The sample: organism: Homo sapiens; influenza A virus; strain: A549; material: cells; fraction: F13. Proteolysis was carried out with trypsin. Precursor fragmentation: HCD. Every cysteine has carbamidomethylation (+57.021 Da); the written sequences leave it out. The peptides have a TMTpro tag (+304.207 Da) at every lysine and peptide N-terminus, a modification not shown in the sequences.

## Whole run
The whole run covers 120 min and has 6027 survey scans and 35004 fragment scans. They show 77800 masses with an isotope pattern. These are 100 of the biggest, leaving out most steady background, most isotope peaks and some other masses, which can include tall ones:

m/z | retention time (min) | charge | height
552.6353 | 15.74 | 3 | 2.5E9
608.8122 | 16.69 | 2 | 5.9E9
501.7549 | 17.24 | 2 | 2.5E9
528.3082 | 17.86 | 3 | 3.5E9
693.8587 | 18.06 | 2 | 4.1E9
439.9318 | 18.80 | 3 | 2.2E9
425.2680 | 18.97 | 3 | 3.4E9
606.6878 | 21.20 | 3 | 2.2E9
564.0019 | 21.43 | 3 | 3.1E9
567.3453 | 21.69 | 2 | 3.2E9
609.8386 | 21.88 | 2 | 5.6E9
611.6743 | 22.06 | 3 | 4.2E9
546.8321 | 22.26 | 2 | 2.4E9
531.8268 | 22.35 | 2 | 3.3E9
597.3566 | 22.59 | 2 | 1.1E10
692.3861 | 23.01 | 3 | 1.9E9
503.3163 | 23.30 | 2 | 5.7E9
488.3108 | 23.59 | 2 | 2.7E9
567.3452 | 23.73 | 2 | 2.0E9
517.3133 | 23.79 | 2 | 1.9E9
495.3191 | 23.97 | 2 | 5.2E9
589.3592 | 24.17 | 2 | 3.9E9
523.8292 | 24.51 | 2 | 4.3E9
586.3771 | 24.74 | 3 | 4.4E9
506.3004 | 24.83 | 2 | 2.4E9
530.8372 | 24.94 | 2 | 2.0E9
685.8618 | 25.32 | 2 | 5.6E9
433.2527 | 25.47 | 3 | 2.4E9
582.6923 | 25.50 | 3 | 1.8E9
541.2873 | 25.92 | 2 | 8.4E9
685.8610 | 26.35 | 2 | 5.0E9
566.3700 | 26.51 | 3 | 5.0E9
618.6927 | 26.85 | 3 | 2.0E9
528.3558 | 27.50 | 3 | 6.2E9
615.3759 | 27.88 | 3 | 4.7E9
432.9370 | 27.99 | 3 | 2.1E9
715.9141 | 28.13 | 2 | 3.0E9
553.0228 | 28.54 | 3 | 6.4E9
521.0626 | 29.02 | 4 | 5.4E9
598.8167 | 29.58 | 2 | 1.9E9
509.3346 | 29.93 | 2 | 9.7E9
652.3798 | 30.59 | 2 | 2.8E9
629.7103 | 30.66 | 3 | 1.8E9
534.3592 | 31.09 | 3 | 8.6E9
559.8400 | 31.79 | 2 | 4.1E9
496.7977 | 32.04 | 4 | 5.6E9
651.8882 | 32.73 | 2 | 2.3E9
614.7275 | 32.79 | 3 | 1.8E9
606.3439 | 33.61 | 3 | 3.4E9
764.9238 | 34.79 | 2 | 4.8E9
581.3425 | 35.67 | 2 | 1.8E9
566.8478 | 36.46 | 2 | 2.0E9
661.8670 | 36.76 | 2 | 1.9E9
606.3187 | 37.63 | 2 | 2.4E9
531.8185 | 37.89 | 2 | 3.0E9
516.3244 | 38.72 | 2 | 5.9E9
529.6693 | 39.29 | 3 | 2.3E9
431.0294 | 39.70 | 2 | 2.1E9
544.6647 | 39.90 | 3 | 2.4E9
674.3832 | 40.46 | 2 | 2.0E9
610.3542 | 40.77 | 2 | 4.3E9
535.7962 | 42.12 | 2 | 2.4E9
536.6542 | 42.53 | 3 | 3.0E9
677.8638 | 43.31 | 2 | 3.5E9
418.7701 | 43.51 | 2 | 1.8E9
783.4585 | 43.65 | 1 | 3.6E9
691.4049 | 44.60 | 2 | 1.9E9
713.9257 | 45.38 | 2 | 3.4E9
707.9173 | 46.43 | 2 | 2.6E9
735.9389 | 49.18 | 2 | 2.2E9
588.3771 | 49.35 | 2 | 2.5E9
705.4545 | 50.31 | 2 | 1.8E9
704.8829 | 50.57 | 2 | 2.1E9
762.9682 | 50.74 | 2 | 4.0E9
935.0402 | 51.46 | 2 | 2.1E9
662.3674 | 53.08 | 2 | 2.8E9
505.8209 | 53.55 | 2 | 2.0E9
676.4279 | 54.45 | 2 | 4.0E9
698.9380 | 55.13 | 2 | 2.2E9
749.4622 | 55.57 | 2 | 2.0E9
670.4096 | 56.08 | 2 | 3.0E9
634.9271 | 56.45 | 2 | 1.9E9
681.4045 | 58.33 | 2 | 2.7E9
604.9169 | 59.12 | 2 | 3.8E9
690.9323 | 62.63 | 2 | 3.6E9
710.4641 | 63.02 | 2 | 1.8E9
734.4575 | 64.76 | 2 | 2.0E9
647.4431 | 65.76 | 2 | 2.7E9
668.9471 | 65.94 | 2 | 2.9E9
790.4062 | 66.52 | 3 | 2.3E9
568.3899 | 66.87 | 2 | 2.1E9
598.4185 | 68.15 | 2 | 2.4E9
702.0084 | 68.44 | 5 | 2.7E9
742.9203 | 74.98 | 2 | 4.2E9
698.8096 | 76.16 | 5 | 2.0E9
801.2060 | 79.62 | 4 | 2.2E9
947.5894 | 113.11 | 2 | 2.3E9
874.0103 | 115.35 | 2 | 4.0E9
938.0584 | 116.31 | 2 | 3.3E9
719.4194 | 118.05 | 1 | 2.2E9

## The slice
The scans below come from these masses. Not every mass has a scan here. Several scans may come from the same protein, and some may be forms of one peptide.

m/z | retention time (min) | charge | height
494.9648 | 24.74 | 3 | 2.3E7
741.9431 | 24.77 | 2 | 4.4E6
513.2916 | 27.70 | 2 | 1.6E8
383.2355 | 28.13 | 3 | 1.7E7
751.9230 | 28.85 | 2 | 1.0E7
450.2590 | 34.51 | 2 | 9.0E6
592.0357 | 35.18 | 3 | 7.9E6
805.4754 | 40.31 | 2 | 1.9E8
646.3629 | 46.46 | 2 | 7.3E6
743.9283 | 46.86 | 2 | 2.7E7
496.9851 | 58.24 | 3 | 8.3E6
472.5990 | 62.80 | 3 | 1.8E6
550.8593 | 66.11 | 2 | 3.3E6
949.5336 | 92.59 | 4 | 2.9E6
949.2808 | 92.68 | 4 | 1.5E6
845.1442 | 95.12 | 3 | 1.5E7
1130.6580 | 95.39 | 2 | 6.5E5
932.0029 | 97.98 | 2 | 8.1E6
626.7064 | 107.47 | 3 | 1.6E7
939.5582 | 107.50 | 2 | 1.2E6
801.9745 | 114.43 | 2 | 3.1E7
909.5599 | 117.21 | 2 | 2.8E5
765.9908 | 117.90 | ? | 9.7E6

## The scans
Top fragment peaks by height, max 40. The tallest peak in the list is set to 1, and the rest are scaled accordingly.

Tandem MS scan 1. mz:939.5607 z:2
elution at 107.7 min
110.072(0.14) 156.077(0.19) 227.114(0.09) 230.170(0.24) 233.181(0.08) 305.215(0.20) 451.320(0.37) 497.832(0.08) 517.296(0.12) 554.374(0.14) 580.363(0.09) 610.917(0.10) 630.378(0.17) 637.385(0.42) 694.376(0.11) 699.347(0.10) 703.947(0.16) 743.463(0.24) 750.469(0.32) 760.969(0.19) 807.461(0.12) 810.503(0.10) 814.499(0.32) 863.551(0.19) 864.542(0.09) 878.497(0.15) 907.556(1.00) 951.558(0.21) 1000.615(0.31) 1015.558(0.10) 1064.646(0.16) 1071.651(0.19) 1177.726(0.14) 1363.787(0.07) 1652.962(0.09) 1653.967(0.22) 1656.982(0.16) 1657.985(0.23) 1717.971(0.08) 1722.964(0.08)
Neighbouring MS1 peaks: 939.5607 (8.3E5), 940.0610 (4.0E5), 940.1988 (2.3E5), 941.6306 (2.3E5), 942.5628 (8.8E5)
Peptide candidates:
#1 M[Oxidation]ELLAHLLGEK (90%)
Annotation: 110.072 Imm-H | 305.215 tag ion | 451.320 y1 | 517.296 b2-CH4SO | 580.363 y2 | 630.378 b3-CH4SO | 637.385 y3 | 694.376 b3 | 743.463 b4-CH4SO | 750.469 y4 | 807.461 b4 | 814.499 b5-CH4SO | 863.551 y5 | 878.497 b5 | 907.556 parent-CH4SO^2 | 951.558 b6-CH4SO | 1000.615 y6 | 1015.558 b6 | 1064.646 b7-CH4SO | 1071.651 y7 | 1177.726 b8-CH4SO | 1363.787 b10-CH4SO

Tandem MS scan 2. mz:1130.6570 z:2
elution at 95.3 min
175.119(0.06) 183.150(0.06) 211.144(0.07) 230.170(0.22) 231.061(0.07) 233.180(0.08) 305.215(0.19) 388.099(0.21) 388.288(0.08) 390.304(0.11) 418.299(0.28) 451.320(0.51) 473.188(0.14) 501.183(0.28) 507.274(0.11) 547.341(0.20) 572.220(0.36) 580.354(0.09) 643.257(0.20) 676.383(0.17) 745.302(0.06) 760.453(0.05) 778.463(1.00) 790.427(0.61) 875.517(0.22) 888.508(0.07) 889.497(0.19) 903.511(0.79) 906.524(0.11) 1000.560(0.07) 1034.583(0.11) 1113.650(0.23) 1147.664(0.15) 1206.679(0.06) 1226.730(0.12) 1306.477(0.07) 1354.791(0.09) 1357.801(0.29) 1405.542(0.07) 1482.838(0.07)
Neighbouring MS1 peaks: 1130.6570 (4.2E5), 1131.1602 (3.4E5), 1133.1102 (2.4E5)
Peptide candidates:
#1 LEENLPILQQPTEK (99%)
Annotation: 183.150 int(LP-CO) | 211.144 int(LP) | 305.215 tag ion | 390.304 a1 | 418.299 b1 | 451.320 y1 | 547.341 b2 | 676.383 b3 | 760.453 y4-H2O | 778.463 y4 | 790.427 b4 | 875.517 a5 | 888.508 y5-H2O | 889.497 y5-NH3 | 903.511 b5 | 906.524 y5 | 1000.560 b6 | 1034.583 y6 | 1113.650 b7 | 1147.664 y7 | 1226.730 b8 | 1354.791 b9 | 1357.801 y9 | 1482.838 b10

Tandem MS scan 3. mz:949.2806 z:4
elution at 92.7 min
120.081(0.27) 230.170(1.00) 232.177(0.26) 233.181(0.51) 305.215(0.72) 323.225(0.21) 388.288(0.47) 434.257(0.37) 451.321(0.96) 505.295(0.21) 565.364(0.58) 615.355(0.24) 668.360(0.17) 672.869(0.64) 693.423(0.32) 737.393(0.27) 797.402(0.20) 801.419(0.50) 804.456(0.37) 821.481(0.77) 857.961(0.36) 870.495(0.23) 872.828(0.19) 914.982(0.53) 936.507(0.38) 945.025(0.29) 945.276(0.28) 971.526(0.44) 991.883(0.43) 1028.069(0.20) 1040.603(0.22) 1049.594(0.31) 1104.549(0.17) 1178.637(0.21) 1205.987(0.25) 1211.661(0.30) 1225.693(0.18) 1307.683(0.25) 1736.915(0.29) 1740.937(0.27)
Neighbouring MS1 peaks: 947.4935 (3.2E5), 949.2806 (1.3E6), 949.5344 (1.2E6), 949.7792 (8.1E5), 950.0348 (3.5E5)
Peptide candidates:
#1 EAYEKDEQINLLKEELDQQNK (99%)
Annotation: 305.215 tag ion | 434.257 b1 | 451.321 y1 | 505.295 b2 | 565.364 y2 | 615.355 b5^2 | 668.360 b3 | 672.869 b6^2 | 693.423 y3 | 737.393 b7^2 | 797.402 b4 | 801.419 b8^2 | 804.456 y4-NH3 | 821.481 y4 | 857.961 b9^2 | 870.495 y9^2 | 872.828 b14^3 | 914.982 b10^2 | 936.507 y5 | 945.025 parent-NH3^4 | 945.276 parent-NH3^4 M+1 | 971.526 b11^2 | 991.883 b17^3 | 1028.069 b12^2 | 1040.603 y12^2 | 1049.594 y6 | 1178.637 y7 | 1225.693 y15^2 | 1307.683 y8

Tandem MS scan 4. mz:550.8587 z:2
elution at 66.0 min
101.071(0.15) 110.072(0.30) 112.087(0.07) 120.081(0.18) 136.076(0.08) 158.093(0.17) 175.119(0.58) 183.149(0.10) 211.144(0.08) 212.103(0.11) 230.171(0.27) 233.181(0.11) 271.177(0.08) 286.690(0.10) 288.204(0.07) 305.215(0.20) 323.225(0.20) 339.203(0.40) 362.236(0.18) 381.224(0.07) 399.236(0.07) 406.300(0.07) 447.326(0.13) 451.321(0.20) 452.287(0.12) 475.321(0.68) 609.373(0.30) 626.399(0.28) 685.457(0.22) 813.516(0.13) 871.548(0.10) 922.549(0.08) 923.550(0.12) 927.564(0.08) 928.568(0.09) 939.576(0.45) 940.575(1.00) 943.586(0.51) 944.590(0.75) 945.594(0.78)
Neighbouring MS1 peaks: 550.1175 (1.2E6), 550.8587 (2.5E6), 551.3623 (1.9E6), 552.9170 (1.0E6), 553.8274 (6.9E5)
Peptide candidates:
#1 GIPLQLR (99%)
Annotation: 101.071 Imm-Q | 112.087 Imm-R-NH3 | 158.093 y1-NH3 | 175.119 y1 | 271.177 y2-NH3 | 288.204 y2 | 305.215 tag ion | 339.203 int(PLQ) | 362.236 b1 | 399.236 y3-NH3 | 447.326 a2 | 452.287 int(IPLQ) | 475.321 b2 | 609.373 y5-NH3 | 626.399 y5 | 685.457 b4 | 813.516 b5

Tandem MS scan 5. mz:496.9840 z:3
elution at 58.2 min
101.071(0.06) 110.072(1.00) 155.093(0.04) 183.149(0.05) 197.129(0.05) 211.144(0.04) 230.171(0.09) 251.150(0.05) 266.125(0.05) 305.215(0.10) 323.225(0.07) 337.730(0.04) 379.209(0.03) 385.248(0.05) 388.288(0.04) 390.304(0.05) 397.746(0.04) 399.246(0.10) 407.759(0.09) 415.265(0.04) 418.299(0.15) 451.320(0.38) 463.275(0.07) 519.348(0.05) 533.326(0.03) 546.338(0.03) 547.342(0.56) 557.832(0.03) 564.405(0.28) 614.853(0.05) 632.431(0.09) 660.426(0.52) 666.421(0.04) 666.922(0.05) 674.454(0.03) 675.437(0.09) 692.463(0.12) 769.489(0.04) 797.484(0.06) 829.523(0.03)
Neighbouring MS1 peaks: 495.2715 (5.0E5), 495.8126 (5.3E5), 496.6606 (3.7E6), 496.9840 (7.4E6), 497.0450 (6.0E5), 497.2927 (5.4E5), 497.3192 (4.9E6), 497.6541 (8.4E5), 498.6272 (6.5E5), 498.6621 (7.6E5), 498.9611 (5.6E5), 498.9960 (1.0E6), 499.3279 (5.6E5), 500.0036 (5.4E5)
Peptide candidates:
#1 LELHQLK (50%)
#2 IELHQLK (50%)
Annotation for the first candidate: 101.071 Imm-Q | 110.072 Imm-H | 251.150 int(LH) | 266.125 int(HQ) | 305.215 tag ion | 379.209 int(LHQ) | 390.304 a1 | 399.246 b4^2 | 415.265 y4^2 | 418.299 b1 | 451.320 y1 | 463.275 b5^2 | 519.348 a2 | 547.342 b2 | 564.405 y2 | 632.431 a3 | 660.426 b3 | 674.454 y3-H2O | 675.437 y3-NH3 | 692.463 y3 | 769.489 a4 | 797.484 b4 | 829.523 y4

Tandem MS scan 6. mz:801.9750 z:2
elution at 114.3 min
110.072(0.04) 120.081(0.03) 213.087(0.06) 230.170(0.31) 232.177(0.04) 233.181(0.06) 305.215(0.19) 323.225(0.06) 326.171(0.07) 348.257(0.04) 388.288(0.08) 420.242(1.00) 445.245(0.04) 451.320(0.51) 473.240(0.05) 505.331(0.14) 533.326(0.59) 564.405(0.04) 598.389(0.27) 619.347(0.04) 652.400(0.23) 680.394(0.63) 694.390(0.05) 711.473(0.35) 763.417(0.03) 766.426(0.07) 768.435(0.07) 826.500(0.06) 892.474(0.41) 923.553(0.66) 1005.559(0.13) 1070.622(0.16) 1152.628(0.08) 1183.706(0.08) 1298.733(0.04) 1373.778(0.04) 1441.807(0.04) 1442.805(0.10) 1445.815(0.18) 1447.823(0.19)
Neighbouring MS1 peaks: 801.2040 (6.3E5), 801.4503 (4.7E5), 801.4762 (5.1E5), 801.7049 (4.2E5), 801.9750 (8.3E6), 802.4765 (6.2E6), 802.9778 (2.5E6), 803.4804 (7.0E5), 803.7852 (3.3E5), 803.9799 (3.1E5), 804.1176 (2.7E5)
Peptide candidates:
#1 DIFPDLFK (99%)
Annotation: 120.081 Imm-F | 213.087 int(PD) | 305.215 tag ion | 326.171 int(PDL) | 420.242 b1 | 451.320 y1 | 473.240 int(IFPD) | 505.331 a2 | 533.326 b2 | 598.389 y2 | 652.400 a3 | 680.394 b3 | 711.473 y3 | 826.500 y4 | 892.474 b5 | 923.553 y5 | 1005.559 b6 | 1070.622 y6 | 1152.628 b7 | 1183.706 y7

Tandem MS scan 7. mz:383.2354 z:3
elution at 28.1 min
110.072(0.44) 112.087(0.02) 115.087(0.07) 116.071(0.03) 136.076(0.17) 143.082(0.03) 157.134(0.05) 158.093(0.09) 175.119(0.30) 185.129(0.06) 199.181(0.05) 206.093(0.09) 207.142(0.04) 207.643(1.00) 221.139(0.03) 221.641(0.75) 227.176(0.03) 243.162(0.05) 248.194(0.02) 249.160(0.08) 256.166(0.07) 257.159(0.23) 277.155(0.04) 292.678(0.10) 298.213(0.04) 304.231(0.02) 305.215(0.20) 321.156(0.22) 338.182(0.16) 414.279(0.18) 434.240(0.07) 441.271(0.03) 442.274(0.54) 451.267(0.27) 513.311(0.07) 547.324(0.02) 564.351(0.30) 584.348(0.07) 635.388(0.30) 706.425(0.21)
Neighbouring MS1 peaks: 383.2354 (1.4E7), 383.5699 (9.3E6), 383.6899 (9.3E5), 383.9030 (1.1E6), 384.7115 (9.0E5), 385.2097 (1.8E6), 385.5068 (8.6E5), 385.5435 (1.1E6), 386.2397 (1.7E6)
Peptide candidates:
#1 HAALLYR (99%)
Annotation: 110.072 Imm-H | 112.087 Imm-R-NH3 | 115.087 int(AA-CO) | 136.076 Imm-Y | 143.082 int(AA) | 157.134 int(AL-CO) | 158.093 y1-NH3 | 175.119 y1 | 185.129 int(AL) | 199.181 int(LL-CO) | 221.641 b1^2 | 227.176 int(LL) | 249.160 int(LY-CO) | 256.166 int(AAL) | 257.159 b2^2 | 277.155 int(LY) | 292.678 b3^2 | 298.213 int(ALL) | 305.215 tag ion | 321.156 y2-NH3 | 338.182 y2 | 414.279 a1 | 434.240 y3-NH3 | 442.274 b1 | 451.267 y3 | 513.311 b2 | 547.324 y4-NH3 | 564.351 y4 | 584.348 b3 | 635.388 y5 | 706.425 y6

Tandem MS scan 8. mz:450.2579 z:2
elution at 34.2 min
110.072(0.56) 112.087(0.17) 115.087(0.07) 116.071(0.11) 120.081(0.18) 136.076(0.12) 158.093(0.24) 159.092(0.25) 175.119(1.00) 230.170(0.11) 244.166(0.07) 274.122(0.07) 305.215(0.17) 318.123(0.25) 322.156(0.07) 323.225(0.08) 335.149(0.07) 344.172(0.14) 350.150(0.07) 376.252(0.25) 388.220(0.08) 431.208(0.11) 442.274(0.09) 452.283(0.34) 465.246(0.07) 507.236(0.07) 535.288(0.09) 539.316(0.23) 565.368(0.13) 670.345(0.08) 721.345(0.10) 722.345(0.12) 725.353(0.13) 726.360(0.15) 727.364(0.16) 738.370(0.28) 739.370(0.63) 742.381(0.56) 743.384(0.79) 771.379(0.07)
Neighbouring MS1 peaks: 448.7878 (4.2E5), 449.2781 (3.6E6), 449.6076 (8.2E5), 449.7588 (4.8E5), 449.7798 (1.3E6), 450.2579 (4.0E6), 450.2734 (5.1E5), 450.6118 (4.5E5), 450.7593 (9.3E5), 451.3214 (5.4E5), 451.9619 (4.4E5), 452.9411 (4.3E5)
Peptide candidates: not identified

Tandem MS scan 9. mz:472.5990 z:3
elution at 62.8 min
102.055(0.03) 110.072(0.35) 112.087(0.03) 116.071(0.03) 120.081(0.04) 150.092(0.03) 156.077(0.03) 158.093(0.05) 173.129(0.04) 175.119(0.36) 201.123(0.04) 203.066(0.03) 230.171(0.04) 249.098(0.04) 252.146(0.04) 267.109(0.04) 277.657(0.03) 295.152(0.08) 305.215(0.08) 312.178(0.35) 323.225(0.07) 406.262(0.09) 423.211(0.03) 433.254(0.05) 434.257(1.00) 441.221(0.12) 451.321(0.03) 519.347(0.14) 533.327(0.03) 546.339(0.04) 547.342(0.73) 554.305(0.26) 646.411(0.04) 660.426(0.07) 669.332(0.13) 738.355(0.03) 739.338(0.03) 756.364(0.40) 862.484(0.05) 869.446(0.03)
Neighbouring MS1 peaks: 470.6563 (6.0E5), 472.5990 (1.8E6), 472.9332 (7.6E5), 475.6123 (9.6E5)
Peptide candidates:
#1 ELISDLEHR (99%)
Annotation: 102.055 Imm-E | 110.072 Imm-H | 112.087 Imm-R-NH3 | 158.093 y1-NH3 | 173.129 int(IS-CO) | 175.119 y1 | 201.123 int(IS) | 203.066 int(SD) | 249.098 int(EH-H2O) | 267.109 int(EH) | 277.657 y4^2 | 295.152 y2-NH3 | 305.215 tag ion | 312.178 y2 | 406.262 a1 | 423.211 y3-H2O | 434.257 b1 | 441.221 y3 | 519.347 a2 | 547.342 b2 | 554.305 y4 | 660.426 b3 | 669.332 y5 | 738.355 y6-H2O | 739.338 y6-NH3 | 756.364 y6 | 862.484 b5 | 869.446 y7

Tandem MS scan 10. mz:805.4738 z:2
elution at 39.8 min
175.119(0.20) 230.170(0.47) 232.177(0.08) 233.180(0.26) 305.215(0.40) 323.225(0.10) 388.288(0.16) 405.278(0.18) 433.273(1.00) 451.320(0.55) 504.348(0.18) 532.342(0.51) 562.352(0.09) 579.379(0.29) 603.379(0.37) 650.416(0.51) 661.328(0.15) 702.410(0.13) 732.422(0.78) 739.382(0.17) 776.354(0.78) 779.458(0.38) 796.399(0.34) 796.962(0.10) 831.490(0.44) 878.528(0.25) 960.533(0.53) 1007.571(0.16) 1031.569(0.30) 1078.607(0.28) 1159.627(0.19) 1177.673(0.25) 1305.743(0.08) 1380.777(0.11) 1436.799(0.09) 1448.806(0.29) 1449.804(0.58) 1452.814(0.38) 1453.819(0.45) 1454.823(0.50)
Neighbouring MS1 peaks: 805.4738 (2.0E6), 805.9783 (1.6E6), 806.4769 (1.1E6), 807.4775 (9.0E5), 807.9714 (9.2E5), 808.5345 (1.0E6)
Peptide candidates:
#1 QVAEVEAQK (99%)
Annotation: 305.215 tag ion | 405.278 a1 | 433.273 b1 | 451.320 y1 | 504.348 a2 | 532.342 b2 | 562.352 y2-NH3 | 579.379 y2 | 603.379 b3 | 650.416 y3 | 732.422 b4 | 779.458 y4 | 796.962 parent-NH3^2 | 831.490 b5 | 878.528 y5 | 960.533 b6 | 1007.571 y6 | 1031.569 b7 | 1078.607 y7 | 1159.627 b8 | 1177.673 y8

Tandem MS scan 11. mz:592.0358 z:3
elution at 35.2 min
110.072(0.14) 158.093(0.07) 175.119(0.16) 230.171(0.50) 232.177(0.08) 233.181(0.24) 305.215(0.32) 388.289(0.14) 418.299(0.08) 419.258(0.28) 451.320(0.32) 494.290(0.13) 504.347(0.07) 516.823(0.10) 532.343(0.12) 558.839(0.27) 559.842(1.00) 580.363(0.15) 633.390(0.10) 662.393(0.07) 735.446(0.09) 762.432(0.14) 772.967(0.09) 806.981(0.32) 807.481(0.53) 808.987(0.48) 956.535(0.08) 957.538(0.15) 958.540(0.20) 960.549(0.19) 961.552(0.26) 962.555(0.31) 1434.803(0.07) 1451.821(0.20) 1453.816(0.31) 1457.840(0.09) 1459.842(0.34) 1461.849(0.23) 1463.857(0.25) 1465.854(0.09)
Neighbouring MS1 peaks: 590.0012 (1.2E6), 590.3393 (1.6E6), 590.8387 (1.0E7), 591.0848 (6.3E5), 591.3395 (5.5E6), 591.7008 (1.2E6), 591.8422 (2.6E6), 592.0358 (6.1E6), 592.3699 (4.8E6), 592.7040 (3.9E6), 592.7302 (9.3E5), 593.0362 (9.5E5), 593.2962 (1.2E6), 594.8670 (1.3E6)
Peptide candidates:
#1 NLTEKEK (90%)
Annotation: 305.215 tag ion | 419.258 b1 | 451.320 y1 | 504.347 a2 | 532.343 b2 | 580.363 y2 | 633.390 b3 | 662.393 b6^2 | 762.432 b4

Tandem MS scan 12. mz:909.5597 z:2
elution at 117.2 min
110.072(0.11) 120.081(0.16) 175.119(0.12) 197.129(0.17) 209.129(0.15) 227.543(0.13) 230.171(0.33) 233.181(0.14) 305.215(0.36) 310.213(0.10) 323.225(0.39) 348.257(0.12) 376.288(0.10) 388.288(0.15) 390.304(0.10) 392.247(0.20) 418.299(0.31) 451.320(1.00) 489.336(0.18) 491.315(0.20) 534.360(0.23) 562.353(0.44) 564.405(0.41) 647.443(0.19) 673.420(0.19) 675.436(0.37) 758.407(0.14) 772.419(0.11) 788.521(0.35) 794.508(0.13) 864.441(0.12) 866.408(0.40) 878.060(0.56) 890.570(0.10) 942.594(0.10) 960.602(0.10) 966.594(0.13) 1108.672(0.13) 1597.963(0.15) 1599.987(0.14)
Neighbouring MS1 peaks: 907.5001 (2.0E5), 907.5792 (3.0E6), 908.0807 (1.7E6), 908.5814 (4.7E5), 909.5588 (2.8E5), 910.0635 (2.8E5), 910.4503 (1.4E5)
Peptide candidates:
#1 SVAIITAFLM[Oxidation]K (95%)
Annotation: 120.081 Imm-F | 305.215 tag ion | 392.247 b1 | 451.320 y1 | 491.315 b2 | 534.360 a3 | 562.353 b3 | 647.443 a4 | 675.436 b4 | 788.521 b5 | 794.508 y4-CH4SO | 942.594 b7-H2O | 960.602 b7 | 966.594 y6-CH4SO

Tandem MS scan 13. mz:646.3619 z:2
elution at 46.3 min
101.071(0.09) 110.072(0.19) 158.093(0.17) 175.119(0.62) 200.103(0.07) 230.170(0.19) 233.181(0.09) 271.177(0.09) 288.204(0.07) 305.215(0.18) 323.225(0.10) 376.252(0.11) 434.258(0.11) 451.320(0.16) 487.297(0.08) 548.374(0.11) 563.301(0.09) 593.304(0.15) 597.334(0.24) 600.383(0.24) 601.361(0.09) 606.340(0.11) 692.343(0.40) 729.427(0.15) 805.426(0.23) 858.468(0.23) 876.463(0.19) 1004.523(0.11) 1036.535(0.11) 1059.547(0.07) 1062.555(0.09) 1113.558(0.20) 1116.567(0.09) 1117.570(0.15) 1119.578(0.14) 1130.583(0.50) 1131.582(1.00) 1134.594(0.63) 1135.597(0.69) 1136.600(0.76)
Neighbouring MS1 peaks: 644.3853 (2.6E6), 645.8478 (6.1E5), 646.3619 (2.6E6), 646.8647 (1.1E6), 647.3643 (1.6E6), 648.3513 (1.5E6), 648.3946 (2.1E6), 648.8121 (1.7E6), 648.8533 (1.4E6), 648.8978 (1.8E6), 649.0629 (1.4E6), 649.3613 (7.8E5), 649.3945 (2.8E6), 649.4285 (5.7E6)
Peptide candidates:
#1 EEEIAQLR (99%)
Annotation: 101.071 Imm-Q | 158.093 y1-NH3 | 175.119 y1 | 271.177 y2-NH3 | 288.204 y2 | 305.215 tag ion | 434.258 b1 | 487.297 y4 | 563.301 b2 | 600.383 y5 | 692.343 b3 | 729.427 y6 | 805.426 b4 | 858.468 y7 | 876.463 b5 | 1004.523 b6

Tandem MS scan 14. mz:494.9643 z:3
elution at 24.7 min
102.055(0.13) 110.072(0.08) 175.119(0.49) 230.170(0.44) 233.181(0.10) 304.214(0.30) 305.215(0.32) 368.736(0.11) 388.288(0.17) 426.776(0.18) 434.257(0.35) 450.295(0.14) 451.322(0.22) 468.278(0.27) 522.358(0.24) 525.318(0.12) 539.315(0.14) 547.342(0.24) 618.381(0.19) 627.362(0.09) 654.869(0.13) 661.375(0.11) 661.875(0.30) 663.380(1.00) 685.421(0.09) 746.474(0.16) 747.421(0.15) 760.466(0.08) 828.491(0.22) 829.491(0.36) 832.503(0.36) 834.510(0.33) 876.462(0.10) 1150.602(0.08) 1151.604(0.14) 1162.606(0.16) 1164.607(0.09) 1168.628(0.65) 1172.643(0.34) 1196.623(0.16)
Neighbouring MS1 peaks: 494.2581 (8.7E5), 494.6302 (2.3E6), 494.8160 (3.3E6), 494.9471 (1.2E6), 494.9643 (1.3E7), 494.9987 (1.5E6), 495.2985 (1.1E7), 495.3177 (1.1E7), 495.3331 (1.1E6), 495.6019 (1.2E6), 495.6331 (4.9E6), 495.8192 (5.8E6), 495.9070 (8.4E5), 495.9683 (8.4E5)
Peptide candidates:
#1 ELAEEKR (99%)
Annotation: 102.055 Imm-E | 175.119 y1 | 304.214 y2^2 | 305.215 tag ion | 368.736 y3^2 | 434.257 b1 | 525.318 y6^2 | 547.342 b2 | 618.381 b3 | 747.421 b4 | 876.462 b5

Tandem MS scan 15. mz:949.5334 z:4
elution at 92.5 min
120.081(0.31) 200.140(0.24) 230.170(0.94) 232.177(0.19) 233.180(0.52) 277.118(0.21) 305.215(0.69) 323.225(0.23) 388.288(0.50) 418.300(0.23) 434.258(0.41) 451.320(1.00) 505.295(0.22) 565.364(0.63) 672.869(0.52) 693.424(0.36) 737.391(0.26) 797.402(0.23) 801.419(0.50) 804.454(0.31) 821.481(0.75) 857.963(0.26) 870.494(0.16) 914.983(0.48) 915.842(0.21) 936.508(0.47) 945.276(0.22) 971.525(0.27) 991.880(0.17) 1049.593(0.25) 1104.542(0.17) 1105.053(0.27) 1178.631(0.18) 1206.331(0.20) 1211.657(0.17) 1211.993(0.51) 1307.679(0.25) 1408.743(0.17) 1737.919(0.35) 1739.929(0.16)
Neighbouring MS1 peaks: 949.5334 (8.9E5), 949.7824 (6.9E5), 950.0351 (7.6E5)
Peptide candidates:
#1 EAYEKDEQINLLKEELDQQNK isolated at M+1 (99%)
Annotation: 305.215 tag ion | 434.258 b1 | 451.320 y1 | 505.295 b2 | 565.364 y2 | 672.869 b6^2 | 693.424 y3 | 737.391 b7^2 | 797.402 b4 | 801.419 b8^2 | 804.454 y4-NH3 | 821.481 y4 | 857.963 b9^2 | 870.494 y9^2 | 914.983 b10^2 | 915.842 b15^3 | 936.508 y5 | 971.525 b11^2 | 991.880 b17^3 | 1049.593 y6 | 1178.631 y7 | 1307.679 y8

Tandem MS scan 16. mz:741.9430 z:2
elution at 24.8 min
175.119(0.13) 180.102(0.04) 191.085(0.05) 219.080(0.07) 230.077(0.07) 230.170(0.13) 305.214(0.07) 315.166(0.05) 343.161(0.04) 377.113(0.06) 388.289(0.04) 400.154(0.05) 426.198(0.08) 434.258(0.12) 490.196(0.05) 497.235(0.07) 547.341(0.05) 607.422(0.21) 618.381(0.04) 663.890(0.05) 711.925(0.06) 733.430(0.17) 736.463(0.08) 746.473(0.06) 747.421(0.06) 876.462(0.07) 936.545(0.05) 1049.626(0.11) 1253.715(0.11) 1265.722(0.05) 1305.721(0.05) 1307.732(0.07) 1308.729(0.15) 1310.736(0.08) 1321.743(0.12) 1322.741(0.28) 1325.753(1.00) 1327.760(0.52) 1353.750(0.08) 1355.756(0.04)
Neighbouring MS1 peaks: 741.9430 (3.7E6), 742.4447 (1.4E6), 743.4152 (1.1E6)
The same neutral mass as scan 14, in a different charge state and at about the same time. The peaks in common include scan 14's b1, b2, b3, b4, b5 and y1.
Peptide candidates:
#1 ELAEEKR (98%)
Annotation: 175.119 y1 | 305.214 tag ion | 434.258 b1 | 547.341 b2 | 607.422 y2 | 618.381 b3 | 733.430 parent-NH3^2 | 736.463 y3 | 747.421 b4 | 876.462 b5 | 936.545 y5 | 1049.626 y6

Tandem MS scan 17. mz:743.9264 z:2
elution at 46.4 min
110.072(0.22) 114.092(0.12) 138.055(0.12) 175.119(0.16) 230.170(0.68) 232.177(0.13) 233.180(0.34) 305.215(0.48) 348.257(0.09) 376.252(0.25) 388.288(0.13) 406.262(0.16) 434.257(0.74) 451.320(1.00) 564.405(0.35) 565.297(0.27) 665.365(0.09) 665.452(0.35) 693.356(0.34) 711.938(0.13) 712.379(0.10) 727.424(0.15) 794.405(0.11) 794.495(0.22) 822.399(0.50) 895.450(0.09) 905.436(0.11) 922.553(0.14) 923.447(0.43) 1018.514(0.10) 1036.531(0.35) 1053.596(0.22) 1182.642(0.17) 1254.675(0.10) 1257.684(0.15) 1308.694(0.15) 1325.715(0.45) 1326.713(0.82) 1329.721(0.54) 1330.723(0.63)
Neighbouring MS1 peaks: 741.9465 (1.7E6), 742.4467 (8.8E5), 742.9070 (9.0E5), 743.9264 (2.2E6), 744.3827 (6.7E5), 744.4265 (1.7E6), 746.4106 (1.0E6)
Peptide candidates:
#1 EMQETLK (99%)
Annotation: 305.215 tag ion | 406.262 a1 | 434.257 b1 | 451.320 y1 | 564.405 y2 | 565.297 b2 | 665.365 a3 | 665.452 y3 | 693.356 b3 | 794.405 a4 | 794.495 y4 | 822.399 b4 | 895.450 a5 | 905.436 b5-H2O | 922.553 y5 | 923.447 b5 | 1018.514 b6-H2O | 1036.531 b6 | 1053.596 y6

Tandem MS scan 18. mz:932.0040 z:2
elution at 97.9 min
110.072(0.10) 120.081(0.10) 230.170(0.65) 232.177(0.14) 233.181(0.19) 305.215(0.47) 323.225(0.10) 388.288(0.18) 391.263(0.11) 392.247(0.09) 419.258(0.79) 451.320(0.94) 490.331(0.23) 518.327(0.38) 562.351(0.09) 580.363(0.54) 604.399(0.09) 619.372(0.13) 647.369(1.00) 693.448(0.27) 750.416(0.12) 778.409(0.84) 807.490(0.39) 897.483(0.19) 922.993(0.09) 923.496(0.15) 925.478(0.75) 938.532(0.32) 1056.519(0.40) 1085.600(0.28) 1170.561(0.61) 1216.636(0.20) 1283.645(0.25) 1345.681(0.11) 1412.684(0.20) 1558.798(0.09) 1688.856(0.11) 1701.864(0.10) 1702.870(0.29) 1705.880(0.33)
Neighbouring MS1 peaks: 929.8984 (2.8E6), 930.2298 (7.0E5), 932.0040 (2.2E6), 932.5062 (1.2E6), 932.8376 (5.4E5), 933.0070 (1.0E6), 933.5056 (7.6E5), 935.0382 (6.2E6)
Peptide candidates:
#1 NVEMFMNIEK (99%)
Annotation: 120.081 Imm-F | 305.215 tag ion | 391.263 a1 | 419.258 b1 | 451.320 y1 | 490.331 a2 | 518.327 b2 | 562.351 y2-H2O | 580.363 y2 | 619.372 a3 | 647.369 b3 | 693.448 y3 | 750.416 a4 | 778.409 b4 | 807.490 y4 | 897.483 a5 | 922.993 parent-H2O^2 | 923.496 parent-NH3^2 | 925.478 b5 | 938.532 y5 | 1056.519 b6 | 1085.600 y6 | 1170.561 b7 | 1216.636 y7 | 1283.645 b8 | 1345.681 y8 | 1412.684 b9

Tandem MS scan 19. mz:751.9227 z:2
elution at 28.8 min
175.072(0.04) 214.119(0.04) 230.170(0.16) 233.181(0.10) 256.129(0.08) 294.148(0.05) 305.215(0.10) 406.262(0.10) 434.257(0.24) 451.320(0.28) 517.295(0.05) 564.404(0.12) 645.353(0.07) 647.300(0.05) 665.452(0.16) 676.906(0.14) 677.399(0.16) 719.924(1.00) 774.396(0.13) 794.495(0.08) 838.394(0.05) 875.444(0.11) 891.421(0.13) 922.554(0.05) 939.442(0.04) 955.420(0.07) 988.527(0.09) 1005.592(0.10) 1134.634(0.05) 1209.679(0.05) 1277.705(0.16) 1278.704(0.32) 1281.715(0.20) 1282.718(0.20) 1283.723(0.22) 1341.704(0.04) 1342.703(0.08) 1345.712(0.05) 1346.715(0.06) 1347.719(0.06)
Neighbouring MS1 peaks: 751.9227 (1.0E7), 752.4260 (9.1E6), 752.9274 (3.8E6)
Compared with scan 17, this peptide measures about 15.99 Da heavier. The peaks in common include scan 17's b1, y1, y2, y3, y4 and y5. Shifted by that mass: that scan's b4 to 838.394, b5 to 939.442.
Peptide candidates:
#1 EM[Oxidation]QETLK (99%)
Annotation: 305.215 tag ion | 406.262 a1 | 434.257 b1 | 451.320 y1 | 517.295 b2-CH4SO | 564.404 y2 | 645.353 b3-CH4SO | 665.452 y3 | 719.924 parent-CH4SO^2 | 774.396 b4-CH4SO | 794.495 y4 | 838.394 b4 | 875.444 b5-CH4SO | 922.554 y5 | 939.442 b5 | 988.527 b6-CH4SO | 1005.592 y6-CH4SO

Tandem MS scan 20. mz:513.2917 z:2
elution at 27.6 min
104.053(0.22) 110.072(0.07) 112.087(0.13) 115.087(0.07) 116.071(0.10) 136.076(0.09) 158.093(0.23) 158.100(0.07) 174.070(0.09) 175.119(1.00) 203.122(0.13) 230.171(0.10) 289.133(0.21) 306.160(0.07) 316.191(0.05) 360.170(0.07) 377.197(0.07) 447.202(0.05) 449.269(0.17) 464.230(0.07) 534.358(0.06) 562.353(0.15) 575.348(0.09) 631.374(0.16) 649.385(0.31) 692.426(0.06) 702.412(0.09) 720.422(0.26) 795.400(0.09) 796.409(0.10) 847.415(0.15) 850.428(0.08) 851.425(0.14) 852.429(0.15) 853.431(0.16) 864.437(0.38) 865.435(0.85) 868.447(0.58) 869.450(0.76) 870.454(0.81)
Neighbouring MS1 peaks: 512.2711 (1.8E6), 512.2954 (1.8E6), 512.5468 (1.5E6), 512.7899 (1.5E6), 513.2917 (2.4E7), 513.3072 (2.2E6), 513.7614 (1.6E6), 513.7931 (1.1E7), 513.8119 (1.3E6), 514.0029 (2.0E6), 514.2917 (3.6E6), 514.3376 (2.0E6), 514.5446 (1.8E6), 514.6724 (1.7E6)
Peptide candidates:
#1 GSLSAMR (99%)
Annotation: 104.053 Imm-M | 112.087 Imm-R-NH3 | 158.093 y1-NH3 | 175.119 y1 | 289.133 y2-NH3 | 306.160 y2 | 360.170 y3-NH3 | 377.197 y3 | 447.202 y4-NH3 | 449.269 b2 | 464.230 y4 | 534.358 a3 | 562.353 b3 | 631.374 b4-H2O | 649.385 b4 | 692.426 a5 | 702.412 b5-H2O | 720.422 b5

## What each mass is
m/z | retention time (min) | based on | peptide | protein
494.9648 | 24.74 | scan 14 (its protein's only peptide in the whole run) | ELAEEKR | FTL (rests on one peptide)
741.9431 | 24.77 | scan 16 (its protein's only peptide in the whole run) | ELAEEKR | FTL (rests on one peptide)
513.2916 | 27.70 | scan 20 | GSLSAMR | GSTK1
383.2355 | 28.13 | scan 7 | HAALLYR | ACOX3
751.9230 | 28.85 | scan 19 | EM[Oxidation]QETLK | GOLGA4
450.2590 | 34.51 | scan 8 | unknown | -
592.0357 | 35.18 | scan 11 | NLTEKEK | GOLGA4
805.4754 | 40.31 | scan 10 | QVAEVEAQK | GOLGA4
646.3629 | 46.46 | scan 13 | EEEIAQLR | GOLGA4
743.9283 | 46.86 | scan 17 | EMQETLK | GOLGA4
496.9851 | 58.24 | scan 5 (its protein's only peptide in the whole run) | LELHQLK (I or L uncertain) | MCUR1 (or a close relative) (rests on one peptide)
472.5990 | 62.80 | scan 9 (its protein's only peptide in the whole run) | ELISDLEHR | TRIM5 (rests on one peptide)
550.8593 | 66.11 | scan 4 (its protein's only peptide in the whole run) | GIPLQLR | USP6NL (rests on one peptide)
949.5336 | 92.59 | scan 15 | EAYEKDEQINLLKEELDQQNK isolated at M+1 | GOLGA4
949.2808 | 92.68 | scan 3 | EAYEKDEQINLLKEELDQQNK | GOLGA4
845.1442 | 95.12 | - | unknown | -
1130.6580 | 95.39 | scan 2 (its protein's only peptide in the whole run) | LEENLPILQQPTEK | PLIN3 (rests on one peptide)
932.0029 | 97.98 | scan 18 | NVEMFMNIEK | SMARCC1
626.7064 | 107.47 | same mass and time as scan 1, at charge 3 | M[Oxidation]ELLAHLLGEK | GSTK1
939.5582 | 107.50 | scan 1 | M[Oxidation]ELLAHLLGEK | GSTK1
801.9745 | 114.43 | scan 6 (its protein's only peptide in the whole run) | DIFPDLFK | NSMCE3 (rests on one peptide)
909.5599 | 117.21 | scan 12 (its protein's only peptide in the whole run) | SVAIITAFLM[Oxidation]K | DUSP12 (rests on one peptide)
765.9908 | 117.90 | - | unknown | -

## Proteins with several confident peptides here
- Scans 1 and 20: 2 peptides of Glutathione S-transferase kappa 1 (GSTK1, Q9Y2Q3). These scans cover residues 95-101 and 203-213 of its 226 residues.
- Scans 3, 10, 11, 13, 15, 17 and 19: 5 peptides of Golgin subfamily A member 4 (GOLGA4, Q13439). These scans cover residues 381-388, 841-849, 965-971, 1473-1493 and 1744-1750 of its 2230 residues.